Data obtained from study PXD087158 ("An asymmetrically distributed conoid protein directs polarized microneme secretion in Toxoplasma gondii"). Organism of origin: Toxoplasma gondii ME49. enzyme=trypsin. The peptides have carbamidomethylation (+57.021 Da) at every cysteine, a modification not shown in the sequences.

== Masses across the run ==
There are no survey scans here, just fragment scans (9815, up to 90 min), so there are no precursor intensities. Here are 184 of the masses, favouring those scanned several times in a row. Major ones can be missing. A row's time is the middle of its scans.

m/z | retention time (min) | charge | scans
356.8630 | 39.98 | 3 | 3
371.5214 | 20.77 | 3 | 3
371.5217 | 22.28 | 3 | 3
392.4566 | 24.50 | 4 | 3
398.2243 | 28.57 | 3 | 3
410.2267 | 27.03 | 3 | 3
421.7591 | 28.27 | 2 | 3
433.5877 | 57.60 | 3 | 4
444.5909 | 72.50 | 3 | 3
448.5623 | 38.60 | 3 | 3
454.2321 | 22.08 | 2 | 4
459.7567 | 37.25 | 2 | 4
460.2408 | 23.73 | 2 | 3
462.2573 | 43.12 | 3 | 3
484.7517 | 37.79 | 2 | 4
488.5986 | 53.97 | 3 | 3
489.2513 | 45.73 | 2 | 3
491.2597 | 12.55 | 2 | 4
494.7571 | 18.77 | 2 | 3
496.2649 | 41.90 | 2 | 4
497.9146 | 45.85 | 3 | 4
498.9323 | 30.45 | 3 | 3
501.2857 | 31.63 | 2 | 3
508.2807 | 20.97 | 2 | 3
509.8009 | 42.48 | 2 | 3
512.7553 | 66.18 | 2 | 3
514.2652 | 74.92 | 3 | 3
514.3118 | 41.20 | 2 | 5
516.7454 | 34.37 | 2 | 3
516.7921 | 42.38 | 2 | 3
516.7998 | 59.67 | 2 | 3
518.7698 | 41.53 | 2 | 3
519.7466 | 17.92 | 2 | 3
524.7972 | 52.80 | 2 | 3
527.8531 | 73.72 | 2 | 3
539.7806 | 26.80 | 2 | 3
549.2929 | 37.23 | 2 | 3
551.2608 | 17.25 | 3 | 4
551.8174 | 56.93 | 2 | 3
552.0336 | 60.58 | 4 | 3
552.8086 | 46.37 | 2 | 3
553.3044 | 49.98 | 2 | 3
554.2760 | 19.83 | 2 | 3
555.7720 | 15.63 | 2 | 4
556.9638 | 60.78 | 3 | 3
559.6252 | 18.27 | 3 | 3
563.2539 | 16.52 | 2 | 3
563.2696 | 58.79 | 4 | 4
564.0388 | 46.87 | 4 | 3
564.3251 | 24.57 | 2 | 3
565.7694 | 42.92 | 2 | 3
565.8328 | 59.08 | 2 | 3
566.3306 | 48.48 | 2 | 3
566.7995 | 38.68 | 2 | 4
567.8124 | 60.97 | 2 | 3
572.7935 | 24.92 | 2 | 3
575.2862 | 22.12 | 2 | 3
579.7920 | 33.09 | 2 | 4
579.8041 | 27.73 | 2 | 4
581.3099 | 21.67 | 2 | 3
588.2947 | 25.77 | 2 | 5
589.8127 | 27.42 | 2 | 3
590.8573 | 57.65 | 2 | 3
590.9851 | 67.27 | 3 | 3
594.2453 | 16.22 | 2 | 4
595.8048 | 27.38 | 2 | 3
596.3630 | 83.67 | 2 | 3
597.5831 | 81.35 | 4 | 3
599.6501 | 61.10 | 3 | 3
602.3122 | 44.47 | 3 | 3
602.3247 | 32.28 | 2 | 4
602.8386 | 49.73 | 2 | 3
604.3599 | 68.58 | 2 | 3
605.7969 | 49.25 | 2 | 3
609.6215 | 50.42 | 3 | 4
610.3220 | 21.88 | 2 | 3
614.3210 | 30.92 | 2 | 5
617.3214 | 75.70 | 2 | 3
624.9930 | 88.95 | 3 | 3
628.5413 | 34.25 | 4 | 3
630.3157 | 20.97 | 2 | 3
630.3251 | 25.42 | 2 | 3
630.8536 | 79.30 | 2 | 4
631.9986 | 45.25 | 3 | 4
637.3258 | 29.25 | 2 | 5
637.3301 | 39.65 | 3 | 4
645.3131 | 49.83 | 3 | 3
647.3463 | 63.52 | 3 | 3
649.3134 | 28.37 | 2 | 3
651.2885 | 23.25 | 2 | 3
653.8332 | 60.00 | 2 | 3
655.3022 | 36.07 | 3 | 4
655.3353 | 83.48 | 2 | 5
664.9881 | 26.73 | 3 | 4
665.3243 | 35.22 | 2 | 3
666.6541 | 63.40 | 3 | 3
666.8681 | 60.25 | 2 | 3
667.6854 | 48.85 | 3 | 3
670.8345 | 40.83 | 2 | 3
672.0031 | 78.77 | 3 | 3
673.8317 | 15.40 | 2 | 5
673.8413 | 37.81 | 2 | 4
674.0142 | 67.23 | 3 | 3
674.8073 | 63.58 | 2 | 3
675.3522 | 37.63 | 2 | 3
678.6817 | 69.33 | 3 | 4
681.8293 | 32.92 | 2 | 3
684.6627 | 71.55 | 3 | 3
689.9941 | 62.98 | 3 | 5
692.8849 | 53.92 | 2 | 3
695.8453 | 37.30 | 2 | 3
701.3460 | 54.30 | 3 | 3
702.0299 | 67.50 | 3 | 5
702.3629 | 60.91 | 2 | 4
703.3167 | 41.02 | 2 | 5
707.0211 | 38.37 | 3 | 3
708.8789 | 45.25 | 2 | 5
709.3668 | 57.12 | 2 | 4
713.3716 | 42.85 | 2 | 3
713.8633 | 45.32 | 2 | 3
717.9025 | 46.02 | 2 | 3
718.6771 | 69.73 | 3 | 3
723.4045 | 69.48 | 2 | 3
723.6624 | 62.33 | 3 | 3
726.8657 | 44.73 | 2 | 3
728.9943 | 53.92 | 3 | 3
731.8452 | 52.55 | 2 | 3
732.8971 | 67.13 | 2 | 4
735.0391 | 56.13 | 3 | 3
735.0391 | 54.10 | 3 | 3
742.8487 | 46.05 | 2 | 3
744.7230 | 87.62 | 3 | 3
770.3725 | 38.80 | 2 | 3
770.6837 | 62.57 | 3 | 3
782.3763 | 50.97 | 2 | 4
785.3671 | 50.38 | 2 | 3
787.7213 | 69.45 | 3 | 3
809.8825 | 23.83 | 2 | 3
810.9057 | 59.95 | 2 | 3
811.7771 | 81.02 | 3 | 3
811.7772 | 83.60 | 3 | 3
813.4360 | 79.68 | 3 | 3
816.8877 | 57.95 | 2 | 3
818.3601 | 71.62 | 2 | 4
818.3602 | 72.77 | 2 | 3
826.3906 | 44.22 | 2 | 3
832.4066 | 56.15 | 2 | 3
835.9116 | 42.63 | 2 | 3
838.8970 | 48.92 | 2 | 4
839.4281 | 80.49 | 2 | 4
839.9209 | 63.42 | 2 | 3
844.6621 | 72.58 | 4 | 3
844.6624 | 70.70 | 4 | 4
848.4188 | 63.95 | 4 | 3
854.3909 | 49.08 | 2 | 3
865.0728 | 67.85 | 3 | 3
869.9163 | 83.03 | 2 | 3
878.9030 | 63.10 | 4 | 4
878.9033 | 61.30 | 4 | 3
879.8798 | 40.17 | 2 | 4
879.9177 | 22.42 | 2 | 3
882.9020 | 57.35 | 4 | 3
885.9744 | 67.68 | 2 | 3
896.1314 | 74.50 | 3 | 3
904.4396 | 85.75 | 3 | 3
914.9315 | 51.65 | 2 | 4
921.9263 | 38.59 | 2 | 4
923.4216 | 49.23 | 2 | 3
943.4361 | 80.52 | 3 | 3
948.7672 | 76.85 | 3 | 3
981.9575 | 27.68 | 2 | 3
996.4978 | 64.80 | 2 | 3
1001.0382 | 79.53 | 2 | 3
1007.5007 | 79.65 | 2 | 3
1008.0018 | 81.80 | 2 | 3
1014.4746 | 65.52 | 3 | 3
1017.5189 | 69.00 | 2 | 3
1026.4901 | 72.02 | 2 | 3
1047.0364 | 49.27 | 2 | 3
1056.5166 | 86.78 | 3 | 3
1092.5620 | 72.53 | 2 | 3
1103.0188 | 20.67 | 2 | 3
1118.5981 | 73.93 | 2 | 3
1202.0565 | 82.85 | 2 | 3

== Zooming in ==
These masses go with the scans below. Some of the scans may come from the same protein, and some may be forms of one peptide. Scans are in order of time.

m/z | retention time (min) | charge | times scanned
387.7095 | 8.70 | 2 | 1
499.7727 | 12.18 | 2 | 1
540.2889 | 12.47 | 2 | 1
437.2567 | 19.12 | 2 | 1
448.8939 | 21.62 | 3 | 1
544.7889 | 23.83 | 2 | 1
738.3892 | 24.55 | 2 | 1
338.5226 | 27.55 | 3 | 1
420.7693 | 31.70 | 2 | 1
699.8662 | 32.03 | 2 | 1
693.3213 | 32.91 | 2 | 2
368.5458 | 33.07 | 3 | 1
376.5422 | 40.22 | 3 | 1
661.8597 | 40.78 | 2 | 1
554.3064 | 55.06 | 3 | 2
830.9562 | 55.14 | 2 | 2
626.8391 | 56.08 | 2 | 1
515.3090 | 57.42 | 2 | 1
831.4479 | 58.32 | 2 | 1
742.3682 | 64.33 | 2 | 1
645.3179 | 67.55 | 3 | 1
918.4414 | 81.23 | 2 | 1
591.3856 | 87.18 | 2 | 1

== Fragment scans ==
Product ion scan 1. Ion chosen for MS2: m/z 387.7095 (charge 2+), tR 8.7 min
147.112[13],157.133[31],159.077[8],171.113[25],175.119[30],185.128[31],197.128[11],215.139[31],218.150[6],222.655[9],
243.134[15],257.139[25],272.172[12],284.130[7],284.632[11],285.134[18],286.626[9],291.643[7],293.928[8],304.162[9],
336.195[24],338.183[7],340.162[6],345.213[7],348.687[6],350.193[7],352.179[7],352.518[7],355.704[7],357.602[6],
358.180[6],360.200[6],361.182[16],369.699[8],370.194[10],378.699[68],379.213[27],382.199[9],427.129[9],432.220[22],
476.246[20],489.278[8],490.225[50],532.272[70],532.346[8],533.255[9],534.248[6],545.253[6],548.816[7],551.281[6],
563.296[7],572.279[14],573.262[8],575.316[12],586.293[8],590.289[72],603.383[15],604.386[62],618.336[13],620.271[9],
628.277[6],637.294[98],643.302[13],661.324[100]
Best candidate: IANTAER
Estimated confidence: tentative, 50%
Alternative assignments: LAGTAGQ[+0.9840]R, speculative, 25%
Explained peaks for the leading candidate: [(157.13, "a2"), (175.12, "y1"), (185.13, "b2"), (304.16, "y2"), (378.70, "precursor-H2O 2+"), (476.25, "y4"), (572.28, "y5-H2O"), (573.26, "y5-NH3"), (590.29, "y5"), (661.32, "y6")]

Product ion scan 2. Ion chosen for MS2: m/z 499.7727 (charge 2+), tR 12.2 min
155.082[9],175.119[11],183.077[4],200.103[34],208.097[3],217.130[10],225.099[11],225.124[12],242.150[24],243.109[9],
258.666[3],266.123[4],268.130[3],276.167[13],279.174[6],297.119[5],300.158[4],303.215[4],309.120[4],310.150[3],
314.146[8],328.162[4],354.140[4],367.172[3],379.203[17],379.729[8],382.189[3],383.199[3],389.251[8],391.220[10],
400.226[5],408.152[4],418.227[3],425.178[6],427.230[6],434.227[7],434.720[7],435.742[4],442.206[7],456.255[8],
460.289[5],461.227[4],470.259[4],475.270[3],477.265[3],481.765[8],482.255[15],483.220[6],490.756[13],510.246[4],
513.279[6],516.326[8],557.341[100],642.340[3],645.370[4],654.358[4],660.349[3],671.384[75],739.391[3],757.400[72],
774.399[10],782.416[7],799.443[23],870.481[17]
Best candidate: GAAQNPAITR
Estimated confidence: firm, 99%
Explained peaks: [(175.12, "y1"), (200.10, "b3"), (243.11, "internal QN"), (276.17, "y2"), (279.17, "y5 2+"), (310.15, "b4-H2O"), (314.15, "internal AQN"), (328.16, "b4"), (389.25, "y3"), (391.22, "y7-H2O 2+"), (400.23, "y7 2+"), (425.18, "b5-NH3"), (427.23, "y8-NH3 2+"), (435.74, "y8 2+"), (442.21, "b5"), (460.29, "y4"), (557.34, "y5"), (654.36, "y6-NH3"), (671.38, "y6"), (782.42, "y7-NH3"), (799.44, "y7"), (870.48, "y8")]

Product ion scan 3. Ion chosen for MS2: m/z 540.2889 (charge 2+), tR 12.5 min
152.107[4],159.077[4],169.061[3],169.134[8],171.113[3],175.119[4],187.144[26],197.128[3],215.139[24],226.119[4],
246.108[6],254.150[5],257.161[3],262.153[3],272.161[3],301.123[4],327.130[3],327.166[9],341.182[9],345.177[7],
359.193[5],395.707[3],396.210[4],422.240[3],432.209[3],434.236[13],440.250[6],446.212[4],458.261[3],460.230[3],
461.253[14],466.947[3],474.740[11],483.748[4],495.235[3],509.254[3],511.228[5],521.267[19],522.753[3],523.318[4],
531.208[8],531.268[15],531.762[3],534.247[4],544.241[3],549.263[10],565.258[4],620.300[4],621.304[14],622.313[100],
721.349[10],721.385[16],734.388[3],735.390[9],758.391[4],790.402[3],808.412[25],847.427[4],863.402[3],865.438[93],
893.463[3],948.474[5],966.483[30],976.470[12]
Best candidate: LTGSVTSGTTR
Estimated confidence: firm, 99%
Explained peaks: [(159.08, "internal TG"), (175.12, "y1"), (187.14, "a2"), (197.13, "b2-H2O"), (215.14, "b2"), (246.11, "internal TGS"), (254.15, "b3-H2O"), (272.16, "b3"), (341.18, "b4-H2O"), (345.18, "internal TGSV"), (359.19, "b4"), (395.71, "y8-H2O 2+"), (434.24, "y4"), (440.25, "b5-H2O"), (458.26, "b5"), (474.74, "y10-H2O 2+"), (483.75, "y10 2+"), (521.27, "y5"), (622.31, "y6"), (721.39, "y7"), (790.40, "y8-H2O"), (808.41, "y8"), (847.43, "y9-H2O"), (865.44, "y9"), (948.47, "y10-H2O"), (966.48, "y10")]

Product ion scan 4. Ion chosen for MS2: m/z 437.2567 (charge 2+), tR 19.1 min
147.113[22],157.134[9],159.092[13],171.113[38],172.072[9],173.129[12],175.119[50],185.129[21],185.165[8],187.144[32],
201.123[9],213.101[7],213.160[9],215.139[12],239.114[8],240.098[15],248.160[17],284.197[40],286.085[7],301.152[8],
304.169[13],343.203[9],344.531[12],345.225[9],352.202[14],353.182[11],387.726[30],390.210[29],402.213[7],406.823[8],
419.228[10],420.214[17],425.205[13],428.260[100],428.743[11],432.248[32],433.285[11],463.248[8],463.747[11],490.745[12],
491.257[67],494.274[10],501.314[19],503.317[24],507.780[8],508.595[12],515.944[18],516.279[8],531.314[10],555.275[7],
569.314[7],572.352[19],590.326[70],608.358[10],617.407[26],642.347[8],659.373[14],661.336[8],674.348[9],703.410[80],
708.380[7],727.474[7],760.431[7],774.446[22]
Best candidate: TLQVPSTK
Estimated confidence: good, 90%
Explained peaks: [(147.11, "y1"), (187.14, "a2"), (215.14, "b2"), (248.16, "y2"), (428.74, "precursor-NH3 2+"), (432.25, "y4"), (531.31, "y5"), (642.35, "y6-NH3"), (659.37, "y6")]

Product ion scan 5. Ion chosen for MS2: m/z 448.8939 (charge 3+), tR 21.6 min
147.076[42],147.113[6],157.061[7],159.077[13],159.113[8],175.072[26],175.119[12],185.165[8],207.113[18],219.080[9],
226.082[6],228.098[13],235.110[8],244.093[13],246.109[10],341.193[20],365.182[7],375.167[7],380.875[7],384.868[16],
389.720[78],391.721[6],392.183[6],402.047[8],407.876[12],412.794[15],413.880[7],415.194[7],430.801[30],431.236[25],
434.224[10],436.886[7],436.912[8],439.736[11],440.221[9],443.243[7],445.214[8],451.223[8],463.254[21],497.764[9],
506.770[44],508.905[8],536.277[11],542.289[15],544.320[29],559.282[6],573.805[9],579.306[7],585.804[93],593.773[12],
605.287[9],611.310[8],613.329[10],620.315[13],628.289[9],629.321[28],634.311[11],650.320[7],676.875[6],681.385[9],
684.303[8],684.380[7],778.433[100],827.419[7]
Best candidate: SSSASFPHLQQR
Estimated confidence: firm, 99%
Explained peaks: [(147.08, "a2"), (157.06, "b2-H2O"), (159.08, "internal SA"), (175.07, "b2"), (175.12, "y1"), (207.11, "internal SF-CO"), (228.10, "internal SSA-H2O"), (235.11, "internal SF"), (244.09, "b3-H2O"), (246.11, "internal SSA"), (341.19, "y5 2+"), (389.72, "y6 2+"), (431.24, "y3"), (463.25, "y7 2+"), (497.76, "y8-H2O 2+"), (506.77, "y8 2+"), (542.29, "y9 2+"), (544.32, "y4"), (585.80, "y10 2+"), (620.32, "y11-H2O 2+"), (629.32, "y11 2+"), (681.39, "y5"), (778.43, "y6")]

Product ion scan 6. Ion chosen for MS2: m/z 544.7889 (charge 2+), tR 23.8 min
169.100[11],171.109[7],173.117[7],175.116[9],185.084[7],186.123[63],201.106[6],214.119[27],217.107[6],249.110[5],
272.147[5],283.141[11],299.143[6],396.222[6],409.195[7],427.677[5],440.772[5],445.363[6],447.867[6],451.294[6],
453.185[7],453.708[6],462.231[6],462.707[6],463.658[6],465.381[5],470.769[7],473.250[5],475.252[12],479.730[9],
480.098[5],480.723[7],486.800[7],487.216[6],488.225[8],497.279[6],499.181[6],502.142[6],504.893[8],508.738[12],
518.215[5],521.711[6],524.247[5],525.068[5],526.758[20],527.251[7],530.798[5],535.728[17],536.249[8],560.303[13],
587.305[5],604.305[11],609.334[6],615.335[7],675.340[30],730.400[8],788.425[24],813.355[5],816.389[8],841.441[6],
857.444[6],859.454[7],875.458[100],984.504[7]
Best candidate: NVSLAESVNR
Estimated confidence: firm, 99%
Explained peaks: [(175.12, "y1"), (186.12, "a2"), (214.12, "b2"), (283.14, "b3-H2O"), (396.22, "b4-H2O"), (604.31, "y5"), (675.34, "y6"), (788.43, "y7"), (857.44, "y8-H2O"), (875.46, "y8")]

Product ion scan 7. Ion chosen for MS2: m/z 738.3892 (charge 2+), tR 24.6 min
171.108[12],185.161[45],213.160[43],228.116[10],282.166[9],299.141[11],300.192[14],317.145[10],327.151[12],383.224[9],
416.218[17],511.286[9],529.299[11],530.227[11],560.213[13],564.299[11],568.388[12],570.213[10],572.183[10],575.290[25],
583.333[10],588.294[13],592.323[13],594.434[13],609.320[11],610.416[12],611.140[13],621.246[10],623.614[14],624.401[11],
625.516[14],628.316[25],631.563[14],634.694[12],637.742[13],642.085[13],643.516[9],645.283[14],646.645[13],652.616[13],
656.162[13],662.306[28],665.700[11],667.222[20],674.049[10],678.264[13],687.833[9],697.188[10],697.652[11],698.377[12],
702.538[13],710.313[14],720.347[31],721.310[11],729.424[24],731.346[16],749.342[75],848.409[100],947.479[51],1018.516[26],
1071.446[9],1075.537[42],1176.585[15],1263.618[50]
Best candidate: VLSTGAVVSSGGNAEK
Estimated confidence: firm, 99%
Explained peaks: [(213.16, "b2"), (300.19, "b3"), (317.15, "internal STGA"), (511.29, "b6-H2O"), (529.30, "b6"), (645.28, "y7-NH3"), (662.31, "y7"), (749.34, "y8"), (848.41, "y9"), (947.48, "y10"), (1018.52, "y11"), (1075.54, "y12"), (1176.59, "y13"), (1263.62, "y14")]

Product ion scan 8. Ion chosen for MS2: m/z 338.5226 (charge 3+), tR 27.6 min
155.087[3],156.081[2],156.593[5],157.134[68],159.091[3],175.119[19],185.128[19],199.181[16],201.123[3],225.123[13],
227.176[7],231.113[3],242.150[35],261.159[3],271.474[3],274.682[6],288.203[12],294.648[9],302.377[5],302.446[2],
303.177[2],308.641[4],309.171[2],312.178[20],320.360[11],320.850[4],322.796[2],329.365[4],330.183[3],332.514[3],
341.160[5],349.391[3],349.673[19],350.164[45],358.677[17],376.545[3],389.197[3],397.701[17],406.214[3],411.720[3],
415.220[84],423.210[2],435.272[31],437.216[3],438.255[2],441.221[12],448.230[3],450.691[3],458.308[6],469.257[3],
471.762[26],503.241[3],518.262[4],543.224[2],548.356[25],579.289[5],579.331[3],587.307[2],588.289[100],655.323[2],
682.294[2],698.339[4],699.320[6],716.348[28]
Best candidate: ALLQFEHR
Estimated confidence: firm, 99%
Explained peaks: [(156.59, "y2 2+"), (157.13, "a2"), (175.12, "y1"), (185.13, "b2"), (199.18, "internal LL-CO"), (227.18, "internal LL"), (242.15, "internal LQ"), (294.65, "y4 2+"), (312.18, "y2"), (349.67, "y5-H2O 2+"), (350.16, "y5-NH3 2+"), (358.68, "y5 2+"), (406.21, "y6-H2O 2+"), (415.22, "y6 2+"), (423.21, "y3-H2O"), (441.22, "y3"), (471.76, "y7 2+"), (518.26, "internal LQFE"), (588.29, "y4"), (698.34, "y5-H2O"), (699.32, "y5-NH3"), (716.35, "y5")]

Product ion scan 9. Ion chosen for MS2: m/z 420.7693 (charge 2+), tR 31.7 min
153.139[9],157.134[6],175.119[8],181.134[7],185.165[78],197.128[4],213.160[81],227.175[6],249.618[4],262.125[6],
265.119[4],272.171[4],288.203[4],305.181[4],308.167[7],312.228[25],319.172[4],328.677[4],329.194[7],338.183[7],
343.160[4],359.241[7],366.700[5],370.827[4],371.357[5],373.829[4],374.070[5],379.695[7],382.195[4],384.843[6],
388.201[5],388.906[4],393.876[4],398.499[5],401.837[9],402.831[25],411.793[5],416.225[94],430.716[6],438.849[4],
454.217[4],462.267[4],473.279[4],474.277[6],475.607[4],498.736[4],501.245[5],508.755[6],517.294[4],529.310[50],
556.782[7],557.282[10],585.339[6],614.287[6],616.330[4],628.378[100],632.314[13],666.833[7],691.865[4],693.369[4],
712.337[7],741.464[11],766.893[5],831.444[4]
Best candidate: VLVLPSGR
Estimated confidence: firm, 99%
Explained peaks: [(175.12, "y1"), (185.17, "a2"), (213.16, "b2"), (312.23, "b3"), (319.17, "y3"), (416.23, "y4"), (529.31, "y5"), (628.38, "y6"), (741.46, "y7")]

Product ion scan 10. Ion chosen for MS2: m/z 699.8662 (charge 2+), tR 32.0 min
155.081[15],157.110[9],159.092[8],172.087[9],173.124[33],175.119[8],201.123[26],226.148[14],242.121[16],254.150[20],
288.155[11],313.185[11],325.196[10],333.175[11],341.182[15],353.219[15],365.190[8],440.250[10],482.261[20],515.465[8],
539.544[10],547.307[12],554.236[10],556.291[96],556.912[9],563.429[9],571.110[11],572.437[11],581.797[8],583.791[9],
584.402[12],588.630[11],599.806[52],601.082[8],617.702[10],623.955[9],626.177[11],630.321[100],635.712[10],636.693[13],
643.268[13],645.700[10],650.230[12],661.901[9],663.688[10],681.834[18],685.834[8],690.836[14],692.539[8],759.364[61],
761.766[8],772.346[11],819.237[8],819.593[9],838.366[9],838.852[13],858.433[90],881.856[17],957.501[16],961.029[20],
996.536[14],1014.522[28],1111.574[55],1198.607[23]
Best candidate: SISPGVVEPAEASR
Estimated confidence: firm, 99%
Explained peaks: [(155.08, "internal PG"), (157.11, "y1-H2O"), (175.12, "y1"), (201.12, "b2"), (254.15, "internal PGV"), (288.16, "b3"), (341.18, "internal SPGV"), (353.22, "internal PGVV"), (482.26, "internal PGVVE"), (556.29, "y11 2+"), (599.81, "y12 2+"), (630.32, "y6"), (759.36, "y7"), (858.43, "y8"), (957.50, "y9"), (1014.52, "y10"), (1111.57, "y11"), (1198.61, "y12")]

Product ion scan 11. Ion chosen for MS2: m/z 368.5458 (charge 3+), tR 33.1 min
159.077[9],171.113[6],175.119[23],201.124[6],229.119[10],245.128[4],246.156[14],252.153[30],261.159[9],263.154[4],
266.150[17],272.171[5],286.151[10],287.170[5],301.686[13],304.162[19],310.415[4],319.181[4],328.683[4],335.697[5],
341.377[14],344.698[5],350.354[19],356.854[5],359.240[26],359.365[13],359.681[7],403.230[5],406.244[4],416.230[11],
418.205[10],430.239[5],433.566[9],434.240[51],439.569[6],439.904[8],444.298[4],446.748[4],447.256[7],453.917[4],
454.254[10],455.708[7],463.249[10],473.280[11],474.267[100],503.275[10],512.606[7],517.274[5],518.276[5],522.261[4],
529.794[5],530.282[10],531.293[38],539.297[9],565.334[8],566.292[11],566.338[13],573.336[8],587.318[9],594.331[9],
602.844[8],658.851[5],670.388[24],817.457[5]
Best candidate: SAKFPVDLAR
Estimated confidence: firm, 99%
Explained peaks: [(159.08, "b2"), (175.12, "y1"), (201.12, "internal DL-CO"), (229.12, "internal DL"), (245.13, "internal FP"), (246.16, "y2"), (266.15, "b5 2+"), (287.17, "b3"), (335.70, "y6 2+"), (359.24, "y3"), (406.24, "a4"), (416.23, "b4-H2O"), (434.24, "b4"), (473.28, "y8 2+"), (474.27, "y4"), (531.29, "b5"), (573.34, "y5"), (670.39, "y6"), (817.46, "y7")]

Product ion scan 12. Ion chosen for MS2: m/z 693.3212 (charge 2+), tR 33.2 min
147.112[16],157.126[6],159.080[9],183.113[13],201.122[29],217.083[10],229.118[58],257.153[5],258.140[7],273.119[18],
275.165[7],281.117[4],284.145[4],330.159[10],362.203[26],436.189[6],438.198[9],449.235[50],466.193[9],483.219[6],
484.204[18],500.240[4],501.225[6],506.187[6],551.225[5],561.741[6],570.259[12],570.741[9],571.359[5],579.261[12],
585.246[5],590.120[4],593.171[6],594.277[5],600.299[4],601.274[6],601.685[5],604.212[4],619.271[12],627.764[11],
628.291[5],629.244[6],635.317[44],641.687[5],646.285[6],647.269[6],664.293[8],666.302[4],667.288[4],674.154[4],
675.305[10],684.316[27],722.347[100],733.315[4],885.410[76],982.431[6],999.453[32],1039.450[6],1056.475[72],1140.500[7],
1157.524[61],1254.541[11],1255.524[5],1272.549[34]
Best candidate: LDTGNYSWSSQK
Estimated confidence: firm, 99%
Explained peaks: [(147.11, "y1"), (201.12, "a2"), (217.08, "internal DT"), (229.12, "b2"), (273.12, "internal TGN"), (362.20, "y3"), (449.24, "y4"), (483.22, "b5-H2O"), (484.20, "b5-NH3"), (551.23, "internal NYSW"), (570.26, "y10-H2O 2+"), (579.26, "y10 2+"), (635.32, "y5"), (646.29, "b6-H2O"), (647.27, "b6-NH3"), (664.29, "b6"), (684.32, "precursor-H2O 2+"), (722.35, "y6"), (733.32, "b7-H2O"), (885.41, "y7"), (982.43, "y8-NH3"), (999.45, "y8"), (1039.45, "y9-NH3"), (1056.48, "y9"), (1140.50, "y10-NH3"), (1157.52, "y10"), (1254.54, "y11-H2O"), (1255.52, "y11-NH3"), (1272.55, "y11")]

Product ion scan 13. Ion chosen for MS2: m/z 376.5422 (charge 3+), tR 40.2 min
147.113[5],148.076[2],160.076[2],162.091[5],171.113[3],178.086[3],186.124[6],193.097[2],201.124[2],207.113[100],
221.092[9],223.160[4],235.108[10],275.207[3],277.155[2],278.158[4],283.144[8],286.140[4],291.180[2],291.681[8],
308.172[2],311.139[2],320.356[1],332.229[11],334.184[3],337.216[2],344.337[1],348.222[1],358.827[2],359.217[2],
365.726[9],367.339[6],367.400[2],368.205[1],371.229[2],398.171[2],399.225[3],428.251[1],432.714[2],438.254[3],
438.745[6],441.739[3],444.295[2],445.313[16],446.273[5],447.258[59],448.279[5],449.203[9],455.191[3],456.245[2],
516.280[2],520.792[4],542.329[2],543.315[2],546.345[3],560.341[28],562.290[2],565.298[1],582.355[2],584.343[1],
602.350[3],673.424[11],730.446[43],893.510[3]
Best candidate: SFYGLDLGKK
Estimated confidence: firm, 99%
Explained peaks: [(147.11, "y1"), (171.11, "internal GL"), (186.12, "internal GK"), (193.10, "internal YG-CO"), (207.11, "a2"), (221.09, "internal YG"), (223.16, "y4 2+"), (235.11, "b2"), (275.21, "y2"), (283.14, "internal FY-CO"), (286.14, "internal GLD"), (311.14, "internal FY"), (332.23, "y3"), (337.22, "y6 2+"), (365.73, "y7 2+"), (398.17, "b3"), (399.23, "internal GLDL"), (438.25, "y8-H2O 2+"), (438.75, "y8-NH3 2+"), (445.31, "y4"), (447.26, "y8 2+"), (449.20, "internal YGLD"), (455.19, "b4"), (520.79, "y9 2+"), (542.33, "y5-H2O"), (543.32, "y5-NH3"), (560.34, "y5"), (673.42, "y6"), (730.45, "y7"), (893.51, "y8")]

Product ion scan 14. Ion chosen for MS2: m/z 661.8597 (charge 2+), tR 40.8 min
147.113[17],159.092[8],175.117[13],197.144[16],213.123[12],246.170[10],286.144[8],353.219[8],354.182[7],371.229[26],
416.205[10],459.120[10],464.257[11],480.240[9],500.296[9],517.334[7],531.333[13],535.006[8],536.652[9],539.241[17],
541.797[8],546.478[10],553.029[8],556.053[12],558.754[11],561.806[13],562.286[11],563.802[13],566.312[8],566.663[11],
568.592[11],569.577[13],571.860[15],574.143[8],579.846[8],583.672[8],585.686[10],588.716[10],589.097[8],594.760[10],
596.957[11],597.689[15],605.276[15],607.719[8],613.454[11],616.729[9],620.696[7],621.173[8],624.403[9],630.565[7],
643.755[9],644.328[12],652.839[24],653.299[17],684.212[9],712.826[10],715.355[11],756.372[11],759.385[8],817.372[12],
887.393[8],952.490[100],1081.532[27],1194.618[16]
Best candidate: KLEPVYEAFAR
Estimated confidence: firm, 99%
Explained peaks: [(175.12, "y1"), (353.22, "b3-H2O"), (371.23, "b3"), (464.26, "y4"), (756.37, "y6"), (952.49, "y8"), (1081.53, "y9"), (1194.62, "y10")]

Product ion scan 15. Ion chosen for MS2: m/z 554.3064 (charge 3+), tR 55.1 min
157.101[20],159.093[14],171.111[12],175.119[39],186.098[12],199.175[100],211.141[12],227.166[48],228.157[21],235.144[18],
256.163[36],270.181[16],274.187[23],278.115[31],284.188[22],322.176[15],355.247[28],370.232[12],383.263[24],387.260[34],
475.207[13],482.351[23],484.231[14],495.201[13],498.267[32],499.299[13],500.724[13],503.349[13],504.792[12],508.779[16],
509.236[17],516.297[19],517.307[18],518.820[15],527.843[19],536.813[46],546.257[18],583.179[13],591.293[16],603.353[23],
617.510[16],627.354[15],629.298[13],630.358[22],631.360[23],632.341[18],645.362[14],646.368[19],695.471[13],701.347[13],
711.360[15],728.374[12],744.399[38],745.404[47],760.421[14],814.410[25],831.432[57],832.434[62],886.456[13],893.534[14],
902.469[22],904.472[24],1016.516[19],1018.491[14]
Best candidate: LLGVVYNASNNELVR
Estimated confidence: firm, 99%
Explained peaks: [(175.12, "y1"), (274.19, "y2"), (383.26, "b4"), (630.36, "y5"), (744.40, "y6"), (814.41, "y7-NH3"), (831.43, "y7"), (902.47, "y8"), (1016.52, "y9")]

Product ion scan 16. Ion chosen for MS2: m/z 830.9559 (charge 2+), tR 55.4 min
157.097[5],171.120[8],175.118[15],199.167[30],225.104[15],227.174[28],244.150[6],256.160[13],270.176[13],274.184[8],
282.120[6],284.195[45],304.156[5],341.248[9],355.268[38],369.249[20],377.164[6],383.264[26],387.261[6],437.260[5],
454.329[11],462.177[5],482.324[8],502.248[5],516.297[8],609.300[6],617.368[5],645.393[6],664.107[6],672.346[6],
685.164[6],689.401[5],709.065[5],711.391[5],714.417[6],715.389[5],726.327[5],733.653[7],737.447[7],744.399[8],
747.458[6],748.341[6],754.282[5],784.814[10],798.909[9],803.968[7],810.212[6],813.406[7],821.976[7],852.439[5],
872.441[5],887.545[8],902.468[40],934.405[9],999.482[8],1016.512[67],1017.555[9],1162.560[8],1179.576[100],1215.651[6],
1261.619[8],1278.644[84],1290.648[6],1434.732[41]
The same neutral mass as scan 15, in a different charge state and at about the same time. Recurring here: that scan's b4, y1, y2, y6, y8 and y9.
Best candidate: LLGVVYNASNNELVR
Estimated confidence: firm, 99%
Explained peaks: [(157.10, "internal GV"), (175.12, "y1"), (227.17, "b2"), (274.18, "y2"), (284.20, "b3"), (355.27, "a4"), (369.25, "internal LGVV"), (383.26, "b4"), (645.39, "b6"), (744.40, "y6"), (813.41, "y7-H2O"), (902.47, "y8"), (999.48, "y9-NH3"), (1016.51, "y9"), (1162.56, "y10-NH3"), (1179.58, "y10"), (1261.62, "y11-NH3"), (1278.64, "y11"), (1434.73, "y13")]

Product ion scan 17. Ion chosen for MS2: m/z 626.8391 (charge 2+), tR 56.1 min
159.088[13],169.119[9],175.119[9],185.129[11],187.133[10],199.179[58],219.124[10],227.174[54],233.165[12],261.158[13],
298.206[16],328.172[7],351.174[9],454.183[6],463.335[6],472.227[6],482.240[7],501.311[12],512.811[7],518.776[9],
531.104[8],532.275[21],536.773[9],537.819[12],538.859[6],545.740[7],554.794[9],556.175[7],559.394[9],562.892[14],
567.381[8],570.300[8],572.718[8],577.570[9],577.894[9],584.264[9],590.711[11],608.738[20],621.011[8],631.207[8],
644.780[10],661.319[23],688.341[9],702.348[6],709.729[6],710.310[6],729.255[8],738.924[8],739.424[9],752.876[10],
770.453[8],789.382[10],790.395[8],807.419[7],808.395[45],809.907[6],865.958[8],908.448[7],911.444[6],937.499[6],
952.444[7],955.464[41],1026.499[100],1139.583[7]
Best candidate: LLAFFEQQTR
Estimated confidence: firm, 99%
Explained peaks: [(175.12, "y1"), (185.13, "internal LA"), (199.18, "a2"), (227.17, "b2"), (570.30, "y9 2+"), (661.32, "y5"), (808.40, "y6"), (955.46, "y7"), (1026.50, "y8"), (1139.58, "y9")]

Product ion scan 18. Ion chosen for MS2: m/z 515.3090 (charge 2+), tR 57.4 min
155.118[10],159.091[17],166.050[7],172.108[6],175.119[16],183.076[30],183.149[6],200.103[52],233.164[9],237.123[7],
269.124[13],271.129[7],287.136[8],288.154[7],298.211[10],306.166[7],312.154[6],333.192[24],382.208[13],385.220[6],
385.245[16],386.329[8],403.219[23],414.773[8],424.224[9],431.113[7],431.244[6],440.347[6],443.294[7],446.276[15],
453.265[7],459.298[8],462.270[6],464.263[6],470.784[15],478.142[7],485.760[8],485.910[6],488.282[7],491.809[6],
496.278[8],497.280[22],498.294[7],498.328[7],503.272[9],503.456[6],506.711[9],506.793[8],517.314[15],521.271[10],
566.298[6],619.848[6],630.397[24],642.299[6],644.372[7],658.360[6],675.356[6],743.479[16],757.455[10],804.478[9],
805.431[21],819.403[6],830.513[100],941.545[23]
Best candidate: AQSIIALWK
Estimated confidence: firm, 99%
Explained peaks: [(159.09, "Imm-W"), (172.11, "a2"), (183.08, "b2-NH3"), (200.10, "b2"), (269.12, "b3-H2O"), (287.14, "b3"), (298.21, "internal IIA"), (333.19, "y2"), (382.21, "b4-H2O"), (385.25, "internal SIIA"), (446.28, "y3"), (470.78, "y8-H2O 2+"), (496.28, "b5-NH3"), (506.79, "precursor-NH3 2+"), (517.31, "y4"), (630.40, "y5"), (743.48, "y6"), (830.51, "y7"), (941.55, "y8-NH3")]

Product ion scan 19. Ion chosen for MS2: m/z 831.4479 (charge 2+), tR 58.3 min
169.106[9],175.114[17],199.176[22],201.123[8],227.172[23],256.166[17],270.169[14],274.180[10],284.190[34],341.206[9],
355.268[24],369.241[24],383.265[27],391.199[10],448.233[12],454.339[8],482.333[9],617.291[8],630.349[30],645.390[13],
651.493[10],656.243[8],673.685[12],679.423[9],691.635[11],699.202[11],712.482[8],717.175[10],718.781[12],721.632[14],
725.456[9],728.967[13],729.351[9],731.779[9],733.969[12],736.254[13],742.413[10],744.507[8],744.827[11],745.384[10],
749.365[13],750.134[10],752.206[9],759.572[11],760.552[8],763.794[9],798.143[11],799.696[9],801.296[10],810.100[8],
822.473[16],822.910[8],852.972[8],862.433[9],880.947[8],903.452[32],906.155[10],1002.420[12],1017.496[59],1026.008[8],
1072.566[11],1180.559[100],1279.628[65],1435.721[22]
Compared with scan 15, this peptide measures about 0.98 Da heavier. The peaks in common include scan 15's b4. Moved by the same mass: that scan's y6 to 745.38, y8 to 903.45, y9 to 1017.50.
Best candidate: LLGVVYNASN[+0.9840]NELVR
Estimated confidence: good, 90%
Alternative assignments: LLGVVYNASNN[+0.9840]ELVR, speculative, 5%
Explained peaks for the leading candidate: [(256.17, "internal GVV"), (355.27, "a4"), (383.27, "b4"), (454.34, "a5"), (482.33, "b5"), (645.39, "b6"), (742.41, "b7-NH3"), (745.38, "y6"), (903.45, "y8"), (1017.50, "y9"), (1180.56, "y10"), (1279.63, "y11"), (1435.72, "y13")]

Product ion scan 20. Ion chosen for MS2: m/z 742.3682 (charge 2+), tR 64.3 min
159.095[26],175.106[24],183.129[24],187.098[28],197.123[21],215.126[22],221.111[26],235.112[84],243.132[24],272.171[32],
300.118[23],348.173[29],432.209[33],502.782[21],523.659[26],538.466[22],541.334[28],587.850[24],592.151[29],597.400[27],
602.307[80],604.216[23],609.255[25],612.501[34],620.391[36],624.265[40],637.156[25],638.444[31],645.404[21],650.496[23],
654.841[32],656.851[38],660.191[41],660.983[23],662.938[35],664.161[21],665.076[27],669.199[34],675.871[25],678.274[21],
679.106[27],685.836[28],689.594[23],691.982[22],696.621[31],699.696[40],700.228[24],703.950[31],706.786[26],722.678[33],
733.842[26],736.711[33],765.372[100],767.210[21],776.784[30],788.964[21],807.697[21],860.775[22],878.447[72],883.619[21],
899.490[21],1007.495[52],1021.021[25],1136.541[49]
Best candidate: YALEELYGLCPR
Estimated confidence: firm, 99%
Explained peaks: [(272.17, "y2"), (432.21, "y3"), (602.31, "y5"), (733.84, "precursor-NH3 2+"), (765.37, "y6"), (878.45, "y7"), (1007.50, "y8"), (1136.54, "y9")]

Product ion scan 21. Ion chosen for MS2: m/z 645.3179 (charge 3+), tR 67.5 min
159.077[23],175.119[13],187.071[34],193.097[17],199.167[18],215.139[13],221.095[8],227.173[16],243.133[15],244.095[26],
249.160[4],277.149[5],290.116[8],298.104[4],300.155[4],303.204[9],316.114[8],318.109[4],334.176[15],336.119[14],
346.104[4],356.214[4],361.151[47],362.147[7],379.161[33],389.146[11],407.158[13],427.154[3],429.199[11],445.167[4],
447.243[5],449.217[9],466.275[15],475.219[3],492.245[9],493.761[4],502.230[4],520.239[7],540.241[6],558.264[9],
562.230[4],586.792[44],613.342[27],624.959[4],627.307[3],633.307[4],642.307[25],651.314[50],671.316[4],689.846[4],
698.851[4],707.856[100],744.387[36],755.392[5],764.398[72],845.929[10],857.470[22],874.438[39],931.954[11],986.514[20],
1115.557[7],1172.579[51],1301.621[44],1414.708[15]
Best candidate: ADGYILEGEELMFYKR
Estimated confidence: firm, 99%
Explained peaks: [(159.08, "a2"), (175.12, "y1"), (187.07, "b2"), (193.10, "internal GY-CO"), (215.14, "internal LE-CO"), (221.10, "internal GY"), (243.13, "internal LE"), (244.10, "b3"), (298.10, "internal EGE-H2O"), (300.16, "internal LEG"), (316.11, "internal EGE"), (334.18, "internal GYI"), (336.12, "internal DGY"), (379.16, "a4"), (389.15, "b4-H2O"), (407.16, "b4"), (429.20, "internal LEGE"), (466.28, "y3"), (492.25, "a5"), (493.76, "y7 2+"), (502.23, "b5-H2O"), (520.24, "b5"), (586.79, "y9 2+"), (613.34, "y4"), (642.31, "y10-H2O 2+"), (651.31, "y10 2+"), (698.85, "y11-H2O 2+"), (707.86, "y11 2+"), (744.39, "y5"), (755.39, "y12-H2O 2+"), (764.40, "y12 2+"), (845.93, "y13 2+"), (857.47, "y6"), (874.44, "y14 2+"), (931.95, "y15 2+"), (986.51, "y7"), (1115.56, "y8"), (1172.58, "y9"), (1301.62, "y10"), (1414.71, "y11")]

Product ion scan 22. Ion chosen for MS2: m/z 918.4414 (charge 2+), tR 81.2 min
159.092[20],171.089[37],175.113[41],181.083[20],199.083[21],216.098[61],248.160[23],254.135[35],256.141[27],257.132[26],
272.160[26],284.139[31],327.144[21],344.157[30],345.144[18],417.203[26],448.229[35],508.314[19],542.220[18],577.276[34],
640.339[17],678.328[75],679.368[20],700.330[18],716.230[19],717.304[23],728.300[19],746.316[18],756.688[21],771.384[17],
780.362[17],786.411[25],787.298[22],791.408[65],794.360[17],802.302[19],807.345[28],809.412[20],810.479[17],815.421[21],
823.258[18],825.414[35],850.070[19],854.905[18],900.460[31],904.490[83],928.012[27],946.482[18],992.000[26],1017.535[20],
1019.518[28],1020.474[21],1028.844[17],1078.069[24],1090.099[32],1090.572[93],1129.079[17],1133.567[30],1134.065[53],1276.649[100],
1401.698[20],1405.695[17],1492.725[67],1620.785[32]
Best candidate: SQQSEWWLLTELCR
Estimated confidence: firm, 99%
Explained peaks: [(159.09, "Imm-W"), (216.10, "b2"), (344.16, "b3"), (345.14, "internal QSE"), (542.22, "b5-H2O"), (577.28, "y4"), (678.33, "y5"), (728.30, "b6-H2O"), (746.32, "b6"), (791.41, "y6"), (904.49, "y7"), (1090.57, "y8"), (1276.65, "y9"), (1405.70, "y10"), (1492.73, "y11"), (1620.79, "y12")]

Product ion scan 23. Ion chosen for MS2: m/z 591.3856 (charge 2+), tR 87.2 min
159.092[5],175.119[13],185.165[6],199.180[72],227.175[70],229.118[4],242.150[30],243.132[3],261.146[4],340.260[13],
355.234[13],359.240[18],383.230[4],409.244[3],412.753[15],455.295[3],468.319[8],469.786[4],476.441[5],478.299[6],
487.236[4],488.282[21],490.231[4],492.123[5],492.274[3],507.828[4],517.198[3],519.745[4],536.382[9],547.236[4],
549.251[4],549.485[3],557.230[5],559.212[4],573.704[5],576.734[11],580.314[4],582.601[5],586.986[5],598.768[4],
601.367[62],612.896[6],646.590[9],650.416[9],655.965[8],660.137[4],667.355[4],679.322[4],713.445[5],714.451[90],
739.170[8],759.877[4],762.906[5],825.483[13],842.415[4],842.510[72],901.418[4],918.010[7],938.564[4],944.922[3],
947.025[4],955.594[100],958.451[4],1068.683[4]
Best candidate: LLLQILEAIR
Estimated confidence: firm, 99%
Explained peaks: [(175.12, "y1"), (199.18, "a2"), (227.18, "b2"), (242.15, "internal LQ"), (243.13, "internal LE"), (340.26, "b3"), (355.23, "internal LLQ"), (359.24, "y3"), (412.75, "y7-H2O 2+"), (468.32, "b4"), (469.79, "y8-NH3 2+"), (478.30, "y8 2+"), (488.28, "y4"), (601.37, "y5"), (714.45, "y6"), (825.48, "y7-NH3"), (842.51, "y7"), (938.56, "y8-NH3"), (955.59, "y8"), (1068.68, "y9")]

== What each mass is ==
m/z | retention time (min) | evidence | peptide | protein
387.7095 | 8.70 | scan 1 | IANTAER (only a guess) | -
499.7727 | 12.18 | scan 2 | GAAQNPAITR | Nucleoporin autopeptidase (A0A125YI50)
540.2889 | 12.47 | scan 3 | LTGSVTSGTTR | Nucleoporin autopeptidase (A0A125YI50)
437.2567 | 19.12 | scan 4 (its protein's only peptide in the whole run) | TLQVPSTK | DNA methyltransferase 2, putative (S8EUW9) (rests on one peptide)
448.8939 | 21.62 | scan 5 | SSSASFPHLQQR | Nucleoporin autopeptidase (A0A125YI50)
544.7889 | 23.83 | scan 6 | NVSLAESVNR | Nucleoporin autopeptidase (A0A125YI50)
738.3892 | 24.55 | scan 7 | VLSTGAVVSSGGNAEK | Nucleoporin autopeptidase (A0A125YI50)
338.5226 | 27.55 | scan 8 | ALLQFEHR | Nucleoporin autopeptidase (A0A125YI50)
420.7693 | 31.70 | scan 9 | VLVLPSGR | protein disulfide-isomerase (S8GGD3)
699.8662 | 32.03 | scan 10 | SISPGVVEPAEASR | Nucleoporin autopeptidase (A0A125YI50)
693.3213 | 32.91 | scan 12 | LDTGNYSWSSQK | RPS8
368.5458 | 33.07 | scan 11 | SAKFPVDLAR | Nucleoporin autopeptidase (A0A125YI50)
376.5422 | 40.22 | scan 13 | SFYGLDLGKK | RPS8
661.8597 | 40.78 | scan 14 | KLEPVYEAFAR | protein disulfide-isomerase (S8GGD3)
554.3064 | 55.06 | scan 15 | LLGVVYNASNNELVR | RPS8
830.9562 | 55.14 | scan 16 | LLGVVYNASNNELVR | RPS8
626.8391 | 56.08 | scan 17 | LLAFFEQQTR | Nucleoporin autopeptidase (A0A125YI50)
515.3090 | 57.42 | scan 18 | AQSIIALWK | Oligomerization domain protein (A0A125YRY1)
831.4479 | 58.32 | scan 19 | LLGVVYNASN[+0.9840]NELVR (site uncertain) | RPS8
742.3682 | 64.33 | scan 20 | YALEELYGLCPR | Oligomerization domain protein (A0A125YRY1)
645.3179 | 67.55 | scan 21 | ADGYILEGEELMFYKR | RPS8
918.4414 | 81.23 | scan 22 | SQQSEWWLLTELCR | Nucleoporin autopeptidase (A0A125YI50)
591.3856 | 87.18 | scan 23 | LLLQILEAIR | Nucleoporin autopeptidase (A0A125YI50)

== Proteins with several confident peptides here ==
- Scans 2, 3, 5, 6, 7, 8, 10, 11, 17, 22 and 23: 11 peptides of Nucleoporin autopeptidase (TGME49_259640, A0A125YI50). These scans cover residues 1390-1399, 1524-1535, 1807-1820, 1854-1863, 2016-2025, 2159-2172, 2247-2262, 2320-2327, 2670-2680, 2722-2731 and 2771-2780 of its 2894 residues.
- Scans 9 and 14: 2 peptides of protein disulfide-isomerase (TGME49_238040, S8GGD3). These scans cover residues 646-653 and 1010-1020 of its 1378 residues.
- Scans 12, 13, 15, 16, 19 and 21: 4 peptides of 40S ribosomal protein S8 (RPS8, A0A125YN52). These scans cover residues 60-71, 78-92, 115-124 and 182-197 of its 205 residues.
- Scans 18 and 20: 2 peptides of Oligomerization domain protein (TGME49_240520, A0A125YRY1). These scans cover residues 209-217 and 351-362 of its 399 residues.